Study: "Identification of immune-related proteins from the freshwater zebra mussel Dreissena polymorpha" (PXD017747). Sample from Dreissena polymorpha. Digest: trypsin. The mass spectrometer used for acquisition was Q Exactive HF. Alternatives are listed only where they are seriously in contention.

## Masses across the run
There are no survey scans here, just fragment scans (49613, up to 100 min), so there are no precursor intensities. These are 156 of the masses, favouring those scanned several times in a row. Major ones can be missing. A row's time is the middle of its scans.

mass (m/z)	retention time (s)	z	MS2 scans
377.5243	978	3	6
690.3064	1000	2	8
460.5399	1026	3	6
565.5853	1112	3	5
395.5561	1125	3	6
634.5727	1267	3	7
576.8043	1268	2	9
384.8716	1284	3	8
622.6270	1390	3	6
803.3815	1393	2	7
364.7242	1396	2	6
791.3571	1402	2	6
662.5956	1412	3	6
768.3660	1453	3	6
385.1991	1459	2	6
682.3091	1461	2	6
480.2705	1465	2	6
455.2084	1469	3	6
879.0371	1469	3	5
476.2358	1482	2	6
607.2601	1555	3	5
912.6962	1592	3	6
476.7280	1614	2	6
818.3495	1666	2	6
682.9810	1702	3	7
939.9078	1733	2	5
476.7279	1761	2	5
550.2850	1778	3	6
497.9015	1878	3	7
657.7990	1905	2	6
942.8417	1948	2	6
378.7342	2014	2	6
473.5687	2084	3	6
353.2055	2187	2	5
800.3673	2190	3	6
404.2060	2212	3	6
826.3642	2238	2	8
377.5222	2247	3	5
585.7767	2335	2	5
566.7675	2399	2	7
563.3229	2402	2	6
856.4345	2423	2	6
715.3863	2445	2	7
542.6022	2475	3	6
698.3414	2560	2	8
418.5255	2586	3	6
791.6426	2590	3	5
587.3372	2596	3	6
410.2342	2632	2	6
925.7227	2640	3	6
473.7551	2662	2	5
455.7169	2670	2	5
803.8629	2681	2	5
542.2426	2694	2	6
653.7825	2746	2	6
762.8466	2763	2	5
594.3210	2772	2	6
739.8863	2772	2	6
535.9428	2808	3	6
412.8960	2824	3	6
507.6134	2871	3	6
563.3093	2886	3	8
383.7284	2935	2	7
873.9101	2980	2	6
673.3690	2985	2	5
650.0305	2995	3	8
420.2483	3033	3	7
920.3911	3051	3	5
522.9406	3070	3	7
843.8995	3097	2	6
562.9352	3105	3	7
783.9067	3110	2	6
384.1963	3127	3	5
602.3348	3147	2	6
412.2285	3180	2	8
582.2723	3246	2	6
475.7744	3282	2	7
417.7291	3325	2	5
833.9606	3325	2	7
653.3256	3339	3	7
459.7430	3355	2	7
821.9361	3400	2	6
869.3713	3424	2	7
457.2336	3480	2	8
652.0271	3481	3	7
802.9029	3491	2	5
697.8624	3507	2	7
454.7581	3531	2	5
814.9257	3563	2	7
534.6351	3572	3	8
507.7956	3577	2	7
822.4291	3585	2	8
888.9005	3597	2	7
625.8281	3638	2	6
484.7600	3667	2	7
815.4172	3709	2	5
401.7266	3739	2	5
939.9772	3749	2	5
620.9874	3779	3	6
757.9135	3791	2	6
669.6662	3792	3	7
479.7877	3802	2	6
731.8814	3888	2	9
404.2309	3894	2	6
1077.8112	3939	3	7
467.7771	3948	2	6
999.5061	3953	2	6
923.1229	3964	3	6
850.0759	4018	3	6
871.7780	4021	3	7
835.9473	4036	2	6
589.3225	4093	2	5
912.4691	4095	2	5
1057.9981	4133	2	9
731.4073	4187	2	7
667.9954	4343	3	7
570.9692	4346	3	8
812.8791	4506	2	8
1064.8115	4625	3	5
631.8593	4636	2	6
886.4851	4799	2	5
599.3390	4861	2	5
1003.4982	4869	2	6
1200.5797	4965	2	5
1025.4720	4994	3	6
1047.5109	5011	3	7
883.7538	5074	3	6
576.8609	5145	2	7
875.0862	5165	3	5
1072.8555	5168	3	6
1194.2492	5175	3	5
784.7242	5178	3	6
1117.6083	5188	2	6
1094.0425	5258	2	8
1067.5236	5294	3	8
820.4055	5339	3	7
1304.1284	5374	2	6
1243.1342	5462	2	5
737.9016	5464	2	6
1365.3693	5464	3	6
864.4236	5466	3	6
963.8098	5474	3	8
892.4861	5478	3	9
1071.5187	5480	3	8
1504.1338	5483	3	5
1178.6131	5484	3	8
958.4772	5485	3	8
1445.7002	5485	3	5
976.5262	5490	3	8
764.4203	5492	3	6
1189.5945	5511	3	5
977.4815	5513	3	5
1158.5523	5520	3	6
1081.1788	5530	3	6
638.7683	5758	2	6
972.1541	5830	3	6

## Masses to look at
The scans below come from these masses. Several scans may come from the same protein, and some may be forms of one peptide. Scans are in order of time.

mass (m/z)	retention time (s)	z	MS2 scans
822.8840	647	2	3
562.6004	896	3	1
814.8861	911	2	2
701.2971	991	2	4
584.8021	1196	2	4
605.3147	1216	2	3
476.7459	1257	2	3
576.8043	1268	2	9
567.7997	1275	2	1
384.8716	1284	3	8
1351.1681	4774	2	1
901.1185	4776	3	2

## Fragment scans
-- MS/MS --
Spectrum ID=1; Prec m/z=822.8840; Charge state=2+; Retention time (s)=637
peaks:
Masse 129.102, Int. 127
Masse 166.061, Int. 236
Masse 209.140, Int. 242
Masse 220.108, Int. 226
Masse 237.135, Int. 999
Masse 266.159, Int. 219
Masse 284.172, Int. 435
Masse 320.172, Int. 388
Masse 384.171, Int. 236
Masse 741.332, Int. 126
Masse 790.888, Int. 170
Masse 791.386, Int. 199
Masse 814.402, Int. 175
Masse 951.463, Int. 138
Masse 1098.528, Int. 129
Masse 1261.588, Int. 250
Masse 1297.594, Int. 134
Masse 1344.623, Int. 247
Best candidate: VHM[Oxidation]YFHSGEEKHK [99%]
From: Superoxide dismutase copper/zinc binding domain-containing protein (DPMN_117744, A0A9D4JL19)
Ion assignments: 284.172 y2, 814.402 y7, 951.463 y8, 1098.528 y9, 1261.588 y10, 237.135 b2, 384.171 b3, 129.102 y1-H2O, 266.159 y2-H2O, 1344.623 y11-CH4SO, 320.172 b3-CH4SO, 1297.594 b11-CH4SO, 209.140 a2, 790.888 precursor-CH4SO(2+), 791.386 precursor-CH4SO(2+) iso1

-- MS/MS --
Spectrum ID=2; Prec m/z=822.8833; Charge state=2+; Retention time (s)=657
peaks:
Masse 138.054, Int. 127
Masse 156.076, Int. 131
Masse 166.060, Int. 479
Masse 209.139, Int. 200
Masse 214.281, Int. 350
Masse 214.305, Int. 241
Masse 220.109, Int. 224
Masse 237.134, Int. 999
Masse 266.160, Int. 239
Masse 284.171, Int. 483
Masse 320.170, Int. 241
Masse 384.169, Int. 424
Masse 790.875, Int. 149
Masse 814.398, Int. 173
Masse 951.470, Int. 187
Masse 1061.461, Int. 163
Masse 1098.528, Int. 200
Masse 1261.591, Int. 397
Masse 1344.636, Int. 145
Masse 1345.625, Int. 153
The same precursor as scan 1 and at about the same time. Recurring here: scan 1's b2, b3, y2, y7, y8, y9 and y10.
Best candidate: VHM[Oxidation]YFHSGEEKHK [99%]
From: Superoxide dismutase copper/zinc binding domain-containing protein (DPMN_117744, A0A9D4JL19)
Ion assignments: 284.171 y2, 814.398 y7, 951.470 y8, 1098.528 y9, 1261.591 y10, 237.134 b2, 384.169 b3, 266.160 y2-H2O, 1344.636 y11-CH4SO, 320.170 b3-CH4SO, 209.139 a2

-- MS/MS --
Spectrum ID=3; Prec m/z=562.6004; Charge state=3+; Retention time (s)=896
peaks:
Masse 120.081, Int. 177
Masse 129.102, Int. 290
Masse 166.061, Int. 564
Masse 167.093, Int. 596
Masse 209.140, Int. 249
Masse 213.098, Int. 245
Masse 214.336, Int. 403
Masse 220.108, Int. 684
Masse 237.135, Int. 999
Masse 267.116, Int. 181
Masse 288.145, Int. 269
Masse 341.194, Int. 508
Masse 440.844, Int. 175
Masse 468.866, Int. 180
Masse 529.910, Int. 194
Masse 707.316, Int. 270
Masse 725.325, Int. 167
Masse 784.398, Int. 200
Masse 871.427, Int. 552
Best candidate: VHMYFHSGEEKH[Carbamidomethyl]K [40%]
From: Superoxide dismutase copper/zinc binding domain-containing protein (DPMN_117744, A0A9D4JL19), if the peptide is right
Ion assignments: 341.194 y2, 784.398 y6, 871.427 y7, 237.135 b2, 129.102 y1-H2O, 209.140 a2, 120.081 Imm-F

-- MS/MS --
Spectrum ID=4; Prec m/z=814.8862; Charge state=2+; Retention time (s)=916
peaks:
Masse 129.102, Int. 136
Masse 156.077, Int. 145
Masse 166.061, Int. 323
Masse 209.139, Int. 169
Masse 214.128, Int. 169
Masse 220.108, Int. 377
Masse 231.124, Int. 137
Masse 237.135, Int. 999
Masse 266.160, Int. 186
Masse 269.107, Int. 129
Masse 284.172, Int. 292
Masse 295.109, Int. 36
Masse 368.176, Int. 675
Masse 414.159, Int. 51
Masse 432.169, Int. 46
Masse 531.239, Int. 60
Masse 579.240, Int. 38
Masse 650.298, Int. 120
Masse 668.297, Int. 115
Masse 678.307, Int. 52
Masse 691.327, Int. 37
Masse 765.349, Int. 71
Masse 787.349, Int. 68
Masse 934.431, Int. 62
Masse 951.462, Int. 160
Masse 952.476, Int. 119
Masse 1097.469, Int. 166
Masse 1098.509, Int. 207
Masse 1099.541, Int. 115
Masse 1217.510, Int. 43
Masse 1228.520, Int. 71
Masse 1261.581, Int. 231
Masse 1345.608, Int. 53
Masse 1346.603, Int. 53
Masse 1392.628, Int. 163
Compared with scan 2, the neutral mass is about 15.99 Da lighter. Recurring here: that scan's b2, y2, y8 and y10. Moved by the same mass: that scan's b3 to 368.176.
Best candidate: VHMYFHSGEEKHK [99%]
From: Superoxide dismutase copper/zinc binding domain-containing protein (DPMN_117744, A0A9D4JL19)
Ion assignments: 284.172 y2, 951.462 y8, 1261.581 y10, 1392.628 y11, 765.349 y12(2+), 237.135 b2, 368.176 b3, 531.239 b4, 678.307 b5, 1217.510 b10, 1345.608 b11, 129.102 y1-H2O, 266.160 y2-H2O, 934.431 y8-NH3, 209.139 a2, 269.107 HM internal, 295.109 MY internal, 432.169 HMY internal, 579.240 HMYF internal, 1346.603 b11 iso1

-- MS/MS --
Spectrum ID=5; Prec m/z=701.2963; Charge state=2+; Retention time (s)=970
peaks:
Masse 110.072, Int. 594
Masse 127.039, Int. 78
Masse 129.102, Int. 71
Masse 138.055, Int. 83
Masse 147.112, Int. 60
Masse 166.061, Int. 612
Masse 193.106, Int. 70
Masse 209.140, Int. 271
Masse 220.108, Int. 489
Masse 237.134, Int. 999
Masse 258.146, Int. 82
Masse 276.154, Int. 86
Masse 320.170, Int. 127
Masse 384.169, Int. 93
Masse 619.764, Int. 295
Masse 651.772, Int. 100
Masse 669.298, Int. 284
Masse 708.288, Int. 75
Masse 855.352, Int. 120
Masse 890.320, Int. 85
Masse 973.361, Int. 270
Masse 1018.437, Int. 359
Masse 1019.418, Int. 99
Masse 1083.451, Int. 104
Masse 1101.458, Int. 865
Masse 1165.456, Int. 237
Compared with scan 2, this peptide measures about 243.17 Da lighter. The peaks in common include that scan's b2 and b3. Moved by the same mass: that scan's y8 to 708.288 (y6 here), y9 to 855.352 (y7 here), y10 to 1018.437 (y8 here).
Best candidate: VHM[Oxidation]YFHSGEEK, carrying a sodium ion in place of a proton (+21.982 Da) at an undetermined site [90%]
From: Superoxide dismutase copper/zinc binding domain-containing protein (DPMN_117744, A0A9D4JL19)
Ion assignments: 147.112 y1, 276.154 y2, 708.288 y6, 855.352 y7, 1018.437 y8, 1165.456 y9, 237.134 b2, 384.169 b3, 129.102 y1-H2O, 258.146 y2-H2O, 1101.458 y9-CH4SO, 320.170 b3-CH4SO, 209.140 a2, 669.298 precursor-CH4SO(2+), 110.072 Imm-H

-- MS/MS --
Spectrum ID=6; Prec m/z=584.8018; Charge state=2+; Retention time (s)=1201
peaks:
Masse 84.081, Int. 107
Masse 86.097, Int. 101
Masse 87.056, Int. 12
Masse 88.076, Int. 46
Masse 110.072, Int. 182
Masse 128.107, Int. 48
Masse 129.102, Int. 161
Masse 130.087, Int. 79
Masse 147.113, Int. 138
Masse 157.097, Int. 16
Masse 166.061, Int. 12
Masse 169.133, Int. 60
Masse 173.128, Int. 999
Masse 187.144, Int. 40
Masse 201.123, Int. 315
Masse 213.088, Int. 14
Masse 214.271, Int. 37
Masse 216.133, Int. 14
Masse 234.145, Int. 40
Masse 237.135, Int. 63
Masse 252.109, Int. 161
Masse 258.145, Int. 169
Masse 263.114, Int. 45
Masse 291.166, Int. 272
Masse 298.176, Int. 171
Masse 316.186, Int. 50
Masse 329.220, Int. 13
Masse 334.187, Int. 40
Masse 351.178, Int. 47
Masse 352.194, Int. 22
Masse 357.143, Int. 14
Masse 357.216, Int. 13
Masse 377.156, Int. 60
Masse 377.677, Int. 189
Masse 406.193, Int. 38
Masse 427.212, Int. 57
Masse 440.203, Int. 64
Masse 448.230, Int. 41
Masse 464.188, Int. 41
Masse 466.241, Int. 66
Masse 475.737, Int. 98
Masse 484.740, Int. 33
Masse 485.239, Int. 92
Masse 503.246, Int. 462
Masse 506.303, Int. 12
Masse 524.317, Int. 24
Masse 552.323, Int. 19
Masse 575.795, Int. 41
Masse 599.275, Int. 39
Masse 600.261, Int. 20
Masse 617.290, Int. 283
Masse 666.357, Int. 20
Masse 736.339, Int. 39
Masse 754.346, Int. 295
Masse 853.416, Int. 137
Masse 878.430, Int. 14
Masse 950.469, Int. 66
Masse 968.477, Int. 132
Best candidate: none found

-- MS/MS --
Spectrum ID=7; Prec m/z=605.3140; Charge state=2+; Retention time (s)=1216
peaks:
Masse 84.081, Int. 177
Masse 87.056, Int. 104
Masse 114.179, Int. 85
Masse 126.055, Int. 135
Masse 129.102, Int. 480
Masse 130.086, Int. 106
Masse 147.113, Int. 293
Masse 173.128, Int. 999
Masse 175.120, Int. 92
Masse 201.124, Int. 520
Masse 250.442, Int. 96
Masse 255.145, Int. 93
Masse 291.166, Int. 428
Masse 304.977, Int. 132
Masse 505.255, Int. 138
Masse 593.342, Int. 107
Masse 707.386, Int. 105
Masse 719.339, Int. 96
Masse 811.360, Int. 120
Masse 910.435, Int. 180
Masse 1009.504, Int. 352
Best candidate: SIVVH[Carbamidomethyl]NPDGSK [75%]
From: Superoxide dismutase copper/zinc binding domain-containing protein (DPMN_117744, A0A9D4JL19), if the peptide is right
Ion assignments: 147.113 y1, 291.166 y3, 811.360 y7, 910.435 y8, 1009.504 y9, 505.255 y9(2+), 201.124 b2, 593.342 b5, 707.386 b6, 129.102 y1-H2O, 130.086 y1-NH3, 173.128 a2, 84.081 Imm-K-NH3, 87.056 Imm-N

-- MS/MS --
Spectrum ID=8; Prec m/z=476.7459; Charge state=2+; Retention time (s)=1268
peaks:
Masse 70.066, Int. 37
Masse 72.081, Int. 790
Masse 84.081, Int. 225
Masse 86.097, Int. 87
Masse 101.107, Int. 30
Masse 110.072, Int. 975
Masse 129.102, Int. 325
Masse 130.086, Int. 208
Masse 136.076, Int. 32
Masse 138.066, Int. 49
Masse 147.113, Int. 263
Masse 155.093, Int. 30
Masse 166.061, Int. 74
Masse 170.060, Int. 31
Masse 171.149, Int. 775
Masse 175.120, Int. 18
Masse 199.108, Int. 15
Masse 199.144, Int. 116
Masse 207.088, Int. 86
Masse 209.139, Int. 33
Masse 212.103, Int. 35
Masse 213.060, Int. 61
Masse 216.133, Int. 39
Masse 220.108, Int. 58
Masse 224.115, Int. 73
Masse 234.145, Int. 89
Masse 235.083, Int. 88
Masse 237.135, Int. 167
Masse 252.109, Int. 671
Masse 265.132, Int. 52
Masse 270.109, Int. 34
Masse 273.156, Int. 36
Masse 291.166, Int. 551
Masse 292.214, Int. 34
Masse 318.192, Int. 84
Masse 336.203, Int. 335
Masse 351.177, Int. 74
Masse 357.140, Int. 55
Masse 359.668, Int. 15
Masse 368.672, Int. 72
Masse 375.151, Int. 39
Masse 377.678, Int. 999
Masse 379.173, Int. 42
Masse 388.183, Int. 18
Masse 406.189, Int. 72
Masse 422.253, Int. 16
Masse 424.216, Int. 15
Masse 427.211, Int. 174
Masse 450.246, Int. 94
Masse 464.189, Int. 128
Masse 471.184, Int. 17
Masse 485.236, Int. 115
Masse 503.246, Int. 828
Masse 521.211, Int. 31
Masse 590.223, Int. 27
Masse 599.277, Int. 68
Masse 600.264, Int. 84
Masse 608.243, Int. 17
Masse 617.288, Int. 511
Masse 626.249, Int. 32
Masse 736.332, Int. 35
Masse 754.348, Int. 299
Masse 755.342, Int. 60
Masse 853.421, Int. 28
Best candidate: VVHNPDGSK [99%]
From: Superoxide dismutase copper/zinc binding domain-containing protein (DPMN_117744, A0A9D4JL19)
Ion assignments: 147.113 y1, 234.145 y2, 291.166 y3, 406.189 y4, 503.246 y5, 617.288 y6, 754.348 y7, 377.678 y7(2+), 853.421 y8, 427.211 y8(2+), 199.144 b2, 336.203 b3, 450.246 b4, 129.102 y1-H2O, 130.086 y1-NH3, 216.133 y2-H2O, 273.156 y3-H2O, 388.183 y4-H2O, 485.236 y5-H2O, 599.277 y6-H2O, 600.264 y6-NH3, 736.332 y7-H2O, 368.672 y7-H2O(2+), 318.192 b3-H2O, 171.149 a2, 422.253 a4, 209.139 VH-CO internal, 212.103 NP internal, 224.115 HN-CO internal, 237.135 VH internal, 252.109 HN internal, 270.109 PDG internal, 351.177 VHN internal, 357.140 PDGS internal, 464.189 HNPD internal, 70.066 Imm-P, 72.081 Imm-V, 84.081 Imm-K-NH3, 101.107 Imm-K, 110.072 Imm-H

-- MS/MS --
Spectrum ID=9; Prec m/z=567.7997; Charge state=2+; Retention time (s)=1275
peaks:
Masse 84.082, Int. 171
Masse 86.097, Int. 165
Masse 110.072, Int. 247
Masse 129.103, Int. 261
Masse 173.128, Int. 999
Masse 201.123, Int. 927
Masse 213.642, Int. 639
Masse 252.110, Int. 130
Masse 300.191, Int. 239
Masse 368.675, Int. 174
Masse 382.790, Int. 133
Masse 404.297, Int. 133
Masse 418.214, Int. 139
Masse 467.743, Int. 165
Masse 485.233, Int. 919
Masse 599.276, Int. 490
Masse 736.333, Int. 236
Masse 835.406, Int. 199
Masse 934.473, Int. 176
Best candidate: SIVVHNPD[Dehydrated]GSK [60%]; else SIVVHNPDGS[Dehydrated]K [25%]
From: Superoxide dismutase copper/zinc binding domain-containing protein (DPMN_117744, A0A9D4JL19)
Ion assignments for the leading candidate: 485.233 y5, 599.276 y6, 736.333 y7, 368.675 y7(2+), 835.406 y8, 934.473 y9, 467.743 y9(2+), 201.123 b2, 300.191 b3, 129.103 y1-H2O, 173.128 a2, 252.110 HN internal, 84.082 Imm-K-NH3, 86.097 Imm-L/I, 110.072 Imm-H

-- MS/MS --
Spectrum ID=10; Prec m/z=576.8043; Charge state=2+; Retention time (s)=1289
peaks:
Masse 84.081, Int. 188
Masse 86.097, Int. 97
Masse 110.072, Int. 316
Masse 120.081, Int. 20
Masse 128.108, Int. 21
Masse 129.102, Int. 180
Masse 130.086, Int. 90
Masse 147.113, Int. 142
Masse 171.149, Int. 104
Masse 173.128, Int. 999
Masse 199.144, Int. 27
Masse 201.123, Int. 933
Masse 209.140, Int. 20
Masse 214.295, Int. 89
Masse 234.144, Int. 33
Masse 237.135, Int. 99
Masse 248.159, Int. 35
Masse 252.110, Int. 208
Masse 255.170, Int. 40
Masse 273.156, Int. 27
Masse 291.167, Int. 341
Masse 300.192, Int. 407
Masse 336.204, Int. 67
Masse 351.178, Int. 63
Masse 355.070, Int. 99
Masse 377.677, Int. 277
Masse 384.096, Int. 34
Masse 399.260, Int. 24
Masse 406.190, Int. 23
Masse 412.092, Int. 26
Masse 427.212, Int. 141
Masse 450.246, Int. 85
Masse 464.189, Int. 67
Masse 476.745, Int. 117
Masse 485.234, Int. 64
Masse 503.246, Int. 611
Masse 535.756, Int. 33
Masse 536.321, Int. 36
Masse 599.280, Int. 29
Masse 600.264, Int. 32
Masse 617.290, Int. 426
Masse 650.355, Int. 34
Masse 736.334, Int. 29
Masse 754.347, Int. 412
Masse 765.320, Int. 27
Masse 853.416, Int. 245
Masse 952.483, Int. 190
Relative to scan 8, the neutral mass is about 200.12 Da heavier. Recurring here: scan 8's y3, y4, y5, y6, y7, y7(2+), y8 and y8(2+). Moved by the same mass: scan 8's b2 to 399.260 (b4 here), b3 to 536.321 (b5 here), b4 to 650.355 (b6 here).
Best candidate: SIVVHNPDGSK [99%]
From: Superoxide dismutase copper/zinc binding domain-containing protein (DPMN_117744, A0A9D4JL19)
Ion assignments: 147.113 y1, 234.144 y2, 291.167 y3, 406.190 y4, 503.246 y5, 617.290 y6, 754.347 y7, 377.677 y7(2+), 853.416 y8, 427.212 y8(2+), 952.483 y9, 476.745 y9(2+), 201.123 b2, 300.192 b3, 399.260 b4, 536.321 b5, 650.355 b6, 129.102 y1-H2O, 130.086 y1-NH3, 273.156 y3-H2O, 485.234 y5-H2O, 599.280 y6-H2O, 600.264 y6-NH3, 736.334 y7-H2O, 173.128 a2, 171.149 VV-CO internal, 199.144 VV internal, 209.140 VH-CO internal, 237.135 VH internal, 252.110 HN internal, 336.204 VVH internal, 351.178 VHN internal, 450.246 VVHN internal, 464.189 HNPD internal, 84.081 Imm-K-NH3, 86.097 Imm-L/I, 110.072 Imm-H

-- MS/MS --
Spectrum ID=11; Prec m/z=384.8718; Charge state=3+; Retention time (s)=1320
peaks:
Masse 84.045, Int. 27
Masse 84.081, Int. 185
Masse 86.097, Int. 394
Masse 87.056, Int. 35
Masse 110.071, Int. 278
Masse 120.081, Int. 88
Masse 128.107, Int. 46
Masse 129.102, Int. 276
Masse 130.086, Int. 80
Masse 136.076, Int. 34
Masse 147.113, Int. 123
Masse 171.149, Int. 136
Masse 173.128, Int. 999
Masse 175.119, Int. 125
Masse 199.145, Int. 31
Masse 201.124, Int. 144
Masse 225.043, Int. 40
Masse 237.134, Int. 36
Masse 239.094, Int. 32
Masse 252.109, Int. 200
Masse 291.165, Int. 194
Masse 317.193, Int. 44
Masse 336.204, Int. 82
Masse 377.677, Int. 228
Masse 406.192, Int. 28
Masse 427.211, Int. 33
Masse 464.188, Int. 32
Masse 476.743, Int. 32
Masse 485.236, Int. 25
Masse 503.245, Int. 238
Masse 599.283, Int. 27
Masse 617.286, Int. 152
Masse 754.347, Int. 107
Same neutral mass as scan 10, at another charge. Recurring here: that scan's y3, y4, y5, y6, y7, y7(2+), y8(2+) and y9(2+).
Best candidate: SIVVHNPDGSK [99%]
From: Superoxide dismutase copper/zinc binding domain-containing protein (DPMN_117744, A0A9D4JL19)
Ion assignments: 147.113 y1, 291.165 y3, 406.192 y4, 503.245 y5, 617.286 y6, 754.347 y7, 377.677 y7(2+), 427.211 y8(2+), 476.743 y9(2+), 201.124 b2, 129.102 y1-H2O, 130.086 y1-NH3, 485.236 y5-H2O, 599.283 y6-H2O, 173.128 a2, 171.149 VV-CO internal, 199.145 VV internal, 237.134 VH internal, 252.109 HN internal, 336.204 VVH internal, 464.188 HNPD internal, 84.081 Imm-K-NH3, 86.097 Imm-L/I, 87.056 Imm-N, 110.071 Imm-H

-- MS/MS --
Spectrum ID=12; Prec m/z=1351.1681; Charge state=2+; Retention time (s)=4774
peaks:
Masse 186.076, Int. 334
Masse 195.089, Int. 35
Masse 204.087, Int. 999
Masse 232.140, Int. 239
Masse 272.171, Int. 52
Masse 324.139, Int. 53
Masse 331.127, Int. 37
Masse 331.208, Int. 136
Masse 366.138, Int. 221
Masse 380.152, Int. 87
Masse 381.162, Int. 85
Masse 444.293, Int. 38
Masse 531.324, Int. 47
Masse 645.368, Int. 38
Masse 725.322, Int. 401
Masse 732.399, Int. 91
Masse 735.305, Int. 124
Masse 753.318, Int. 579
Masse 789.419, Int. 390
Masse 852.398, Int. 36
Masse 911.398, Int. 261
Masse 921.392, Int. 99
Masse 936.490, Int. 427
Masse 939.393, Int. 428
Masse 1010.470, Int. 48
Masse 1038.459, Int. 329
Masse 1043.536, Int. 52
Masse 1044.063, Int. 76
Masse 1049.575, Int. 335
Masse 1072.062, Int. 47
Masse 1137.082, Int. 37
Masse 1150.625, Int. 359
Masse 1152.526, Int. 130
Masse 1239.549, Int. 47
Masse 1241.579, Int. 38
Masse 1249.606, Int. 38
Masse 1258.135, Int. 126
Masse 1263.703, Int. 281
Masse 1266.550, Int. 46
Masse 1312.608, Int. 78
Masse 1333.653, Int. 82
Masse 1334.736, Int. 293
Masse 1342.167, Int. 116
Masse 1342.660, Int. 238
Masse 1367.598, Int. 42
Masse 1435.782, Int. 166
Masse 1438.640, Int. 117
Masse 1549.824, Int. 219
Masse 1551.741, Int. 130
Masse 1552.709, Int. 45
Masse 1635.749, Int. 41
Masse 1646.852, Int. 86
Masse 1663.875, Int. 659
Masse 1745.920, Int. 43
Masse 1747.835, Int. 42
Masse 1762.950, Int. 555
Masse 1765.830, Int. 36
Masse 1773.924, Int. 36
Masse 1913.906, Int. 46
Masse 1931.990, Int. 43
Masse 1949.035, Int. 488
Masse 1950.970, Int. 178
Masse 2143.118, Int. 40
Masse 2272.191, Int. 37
Best candidate: ADGSVEGHWVNNTALTLFGSNSIVGR [99%]
From: Superoxide dismutase copper/zinc binding domain-containing protein (DPMN_117744, A0A9D4JL19)
Ion assignments: 232.140 y2, 331.208 y3, 444.293 y4, 531.324 y5, 645.368 y6, 732.399 y7, 789.419 y8, 936.490 y9, 1049.575 y10, 1150.625 y11, 1263.703 y12, 1334.736 y13, 1435.782 y14, 1549.824 y15, 1663.875 y16, 1762.950 y17, 1949.035 y18, 1043.536 y19(2+), 2143.118 y20, 1072.062 y20(2+), 1258.135 y24(2+), 331.127 b4, 753.318 b8, 939.393 b9, 1038.459 b10, 1152.526 b11, 1266.550 b12, 1367.598 b13, 1438.640 b14, 1551.741 b15, 1765.830 b17, 1646.852 y16-NH3, 1745.920 y17-NH3, 1931.990 y18-NH3, 1249.606 y24-NH3(2+), 735.305 b8-H2O, 921.392 b9-H2O, 1635.749 b16-NH3, 1747.835 b17-H2O, 725.322 a8, 911.398 a9, 1010.470 a10, 1342.167 precursor-H2O(2+), 1342.660 precursor-NH3(2+), 195.089 GH internal

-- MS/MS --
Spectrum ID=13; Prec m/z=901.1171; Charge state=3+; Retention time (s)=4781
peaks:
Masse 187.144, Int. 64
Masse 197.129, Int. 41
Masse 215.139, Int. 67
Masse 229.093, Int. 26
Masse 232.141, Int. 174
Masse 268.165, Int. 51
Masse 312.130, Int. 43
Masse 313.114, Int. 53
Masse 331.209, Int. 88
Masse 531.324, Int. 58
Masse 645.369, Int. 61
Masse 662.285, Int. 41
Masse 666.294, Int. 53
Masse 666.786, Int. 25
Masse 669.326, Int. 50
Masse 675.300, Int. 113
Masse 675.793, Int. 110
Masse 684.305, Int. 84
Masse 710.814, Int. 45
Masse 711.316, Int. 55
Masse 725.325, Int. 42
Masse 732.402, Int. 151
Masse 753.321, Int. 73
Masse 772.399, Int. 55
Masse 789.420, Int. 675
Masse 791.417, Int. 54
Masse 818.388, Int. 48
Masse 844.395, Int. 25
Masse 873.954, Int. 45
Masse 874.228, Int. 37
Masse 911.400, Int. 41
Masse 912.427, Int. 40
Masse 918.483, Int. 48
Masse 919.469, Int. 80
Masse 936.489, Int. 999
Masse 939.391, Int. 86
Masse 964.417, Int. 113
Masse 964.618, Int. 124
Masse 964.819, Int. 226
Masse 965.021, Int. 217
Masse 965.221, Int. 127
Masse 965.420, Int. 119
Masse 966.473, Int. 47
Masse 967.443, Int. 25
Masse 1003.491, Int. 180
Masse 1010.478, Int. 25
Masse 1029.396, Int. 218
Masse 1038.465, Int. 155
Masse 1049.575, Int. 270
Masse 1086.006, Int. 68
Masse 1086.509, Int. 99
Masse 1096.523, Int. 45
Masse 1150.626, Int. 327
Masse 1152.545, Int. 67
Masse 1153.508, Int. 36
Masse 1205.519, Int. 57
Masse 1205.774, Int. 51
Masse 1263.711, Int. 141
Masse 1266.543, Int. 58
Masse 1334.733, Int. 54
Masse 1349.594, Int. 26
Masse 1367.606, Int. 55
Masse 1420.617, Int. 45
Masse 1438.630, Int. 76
The same neutral mass as scan 12, in a different charge state and at about the same time. The peaks in common include scan 12's y6, y7, y8, y9, y10, y11, y12 and y13.
Best candidate: ADGSVEGHWVNNTALTLFGSNSIVGR [99%]
From: Superoxide dismutase copper/zinc binding domain-containing protein (DPMN_117744, A0A9D4JL19)
Ion assignments: 232.141 y2, 331.209 y3, 531.324 y5, 645.369 y6, 732.402 y7, 789.420 y8, 936.489 y9, 1049.575 y10, 1150.626 y11, 1263.711 y12, 1334.733 y13, 753.321 b8, 939.391 b9, 1038.465 b10, 1266.543 b12, 1367.606 b13, 684.305 b13(2+), 1438.630 b14, 1086.006 b21(2+), 772.399 y8-NH3, 918.483 y9-H2O, 919.469 y9-NH3, 313.114 b4-H2O, 1349.594 b13-H2O, 675.300 b13-H2O(2+), 675.793 b13-NH3(2+), 1420.617 b14-H2O, 710.814 b14-H2O(2+), 711.316 b14-NH3(2+), 818.388 b16-NH3(2+), 725.325 a8, 911.400 a9, 187.144 LT-CO internal, 197.129 LT-H2O internal, 215.139 LT internal, 229.093 NN internal, 1086.509 b21(2+) iso1

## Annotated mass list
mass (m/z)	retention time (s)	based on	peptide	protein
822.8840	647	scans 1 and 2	VHM[Oxidation]YFHSGEEKHK	Superoxide dismutase copper/zinc binding domain-containing protein (A0A9D4JL19)
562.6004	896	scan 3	VHMYFHSGEEKH[Carbamidomethyl]K (only a guess)	Superoxide dismutase copper/zinc binding domain-containing protein (A0A9D4JL19), if the peptide is right
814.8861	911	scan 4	VHMYFHSGEEKHK	Superoxide dismutase copper/zinc binding domain-containing protein (A0A9D4JL19)
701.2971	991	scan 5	VHM[Oxidation]YFHSGEEK with a sodium ion in place of a proton (+21.982 Da) (unlocalised)	Superoxide dismutase copper/zinc binding domain-containing protein (A0A9D4JL19)
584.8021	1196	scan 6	unknown	-
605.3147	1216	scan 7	SIVVH[Carbamidomethyl]NPDGSK (uncertain)	Superoxide dismutase copper/zinc binding domain-containing protein (A0A9D4JL19), if the peptide is right
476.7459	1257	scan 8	VVHNPDGSK	Superoxide dismutase copper/zinc binding domain-containing protein (A0A9D4JL19)
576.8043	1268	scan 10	SIVVHNPDGSK	Superoxide dismutase copper/zinc binding domain-containing protein (A0A9D4JL19)
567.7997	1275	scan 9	SIVVHNPD[Dehydrated]GSK (site uncertain)	Superoxide dismutase copper/zinc binding domain-containing protein (A0A9D4JL19)
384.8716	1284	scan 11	SIVVHNPDGSK	Superoxide dismutase copper/zinc binding domain-containing protein (A0A9D4JL19)
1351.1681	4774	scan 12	ADGSVEGHWVNNTALTLFGSNSIVGR	Superoxide dismutase copper/zinc binding domain-containing protein (A0A9D4JL19)
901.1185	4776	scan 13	ADGSVEGHWVNNTALTLFGSNSIVGR	Superoxide dismutase copper/zinc binding domain-containing protein (A0A9D4JL19)

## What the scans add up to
- Scans 1, 2, 4, 5, 8, 9, 10, 11, 12 and 13: 5 peptides of Superoxide dismutase copper/zinc binding domain-containing protein (DPMN_117744, A0A9D4JL19). These scans cover residues 78-90 and 197-233 of its 268 residues. Scans 3 and 7 may belong here too.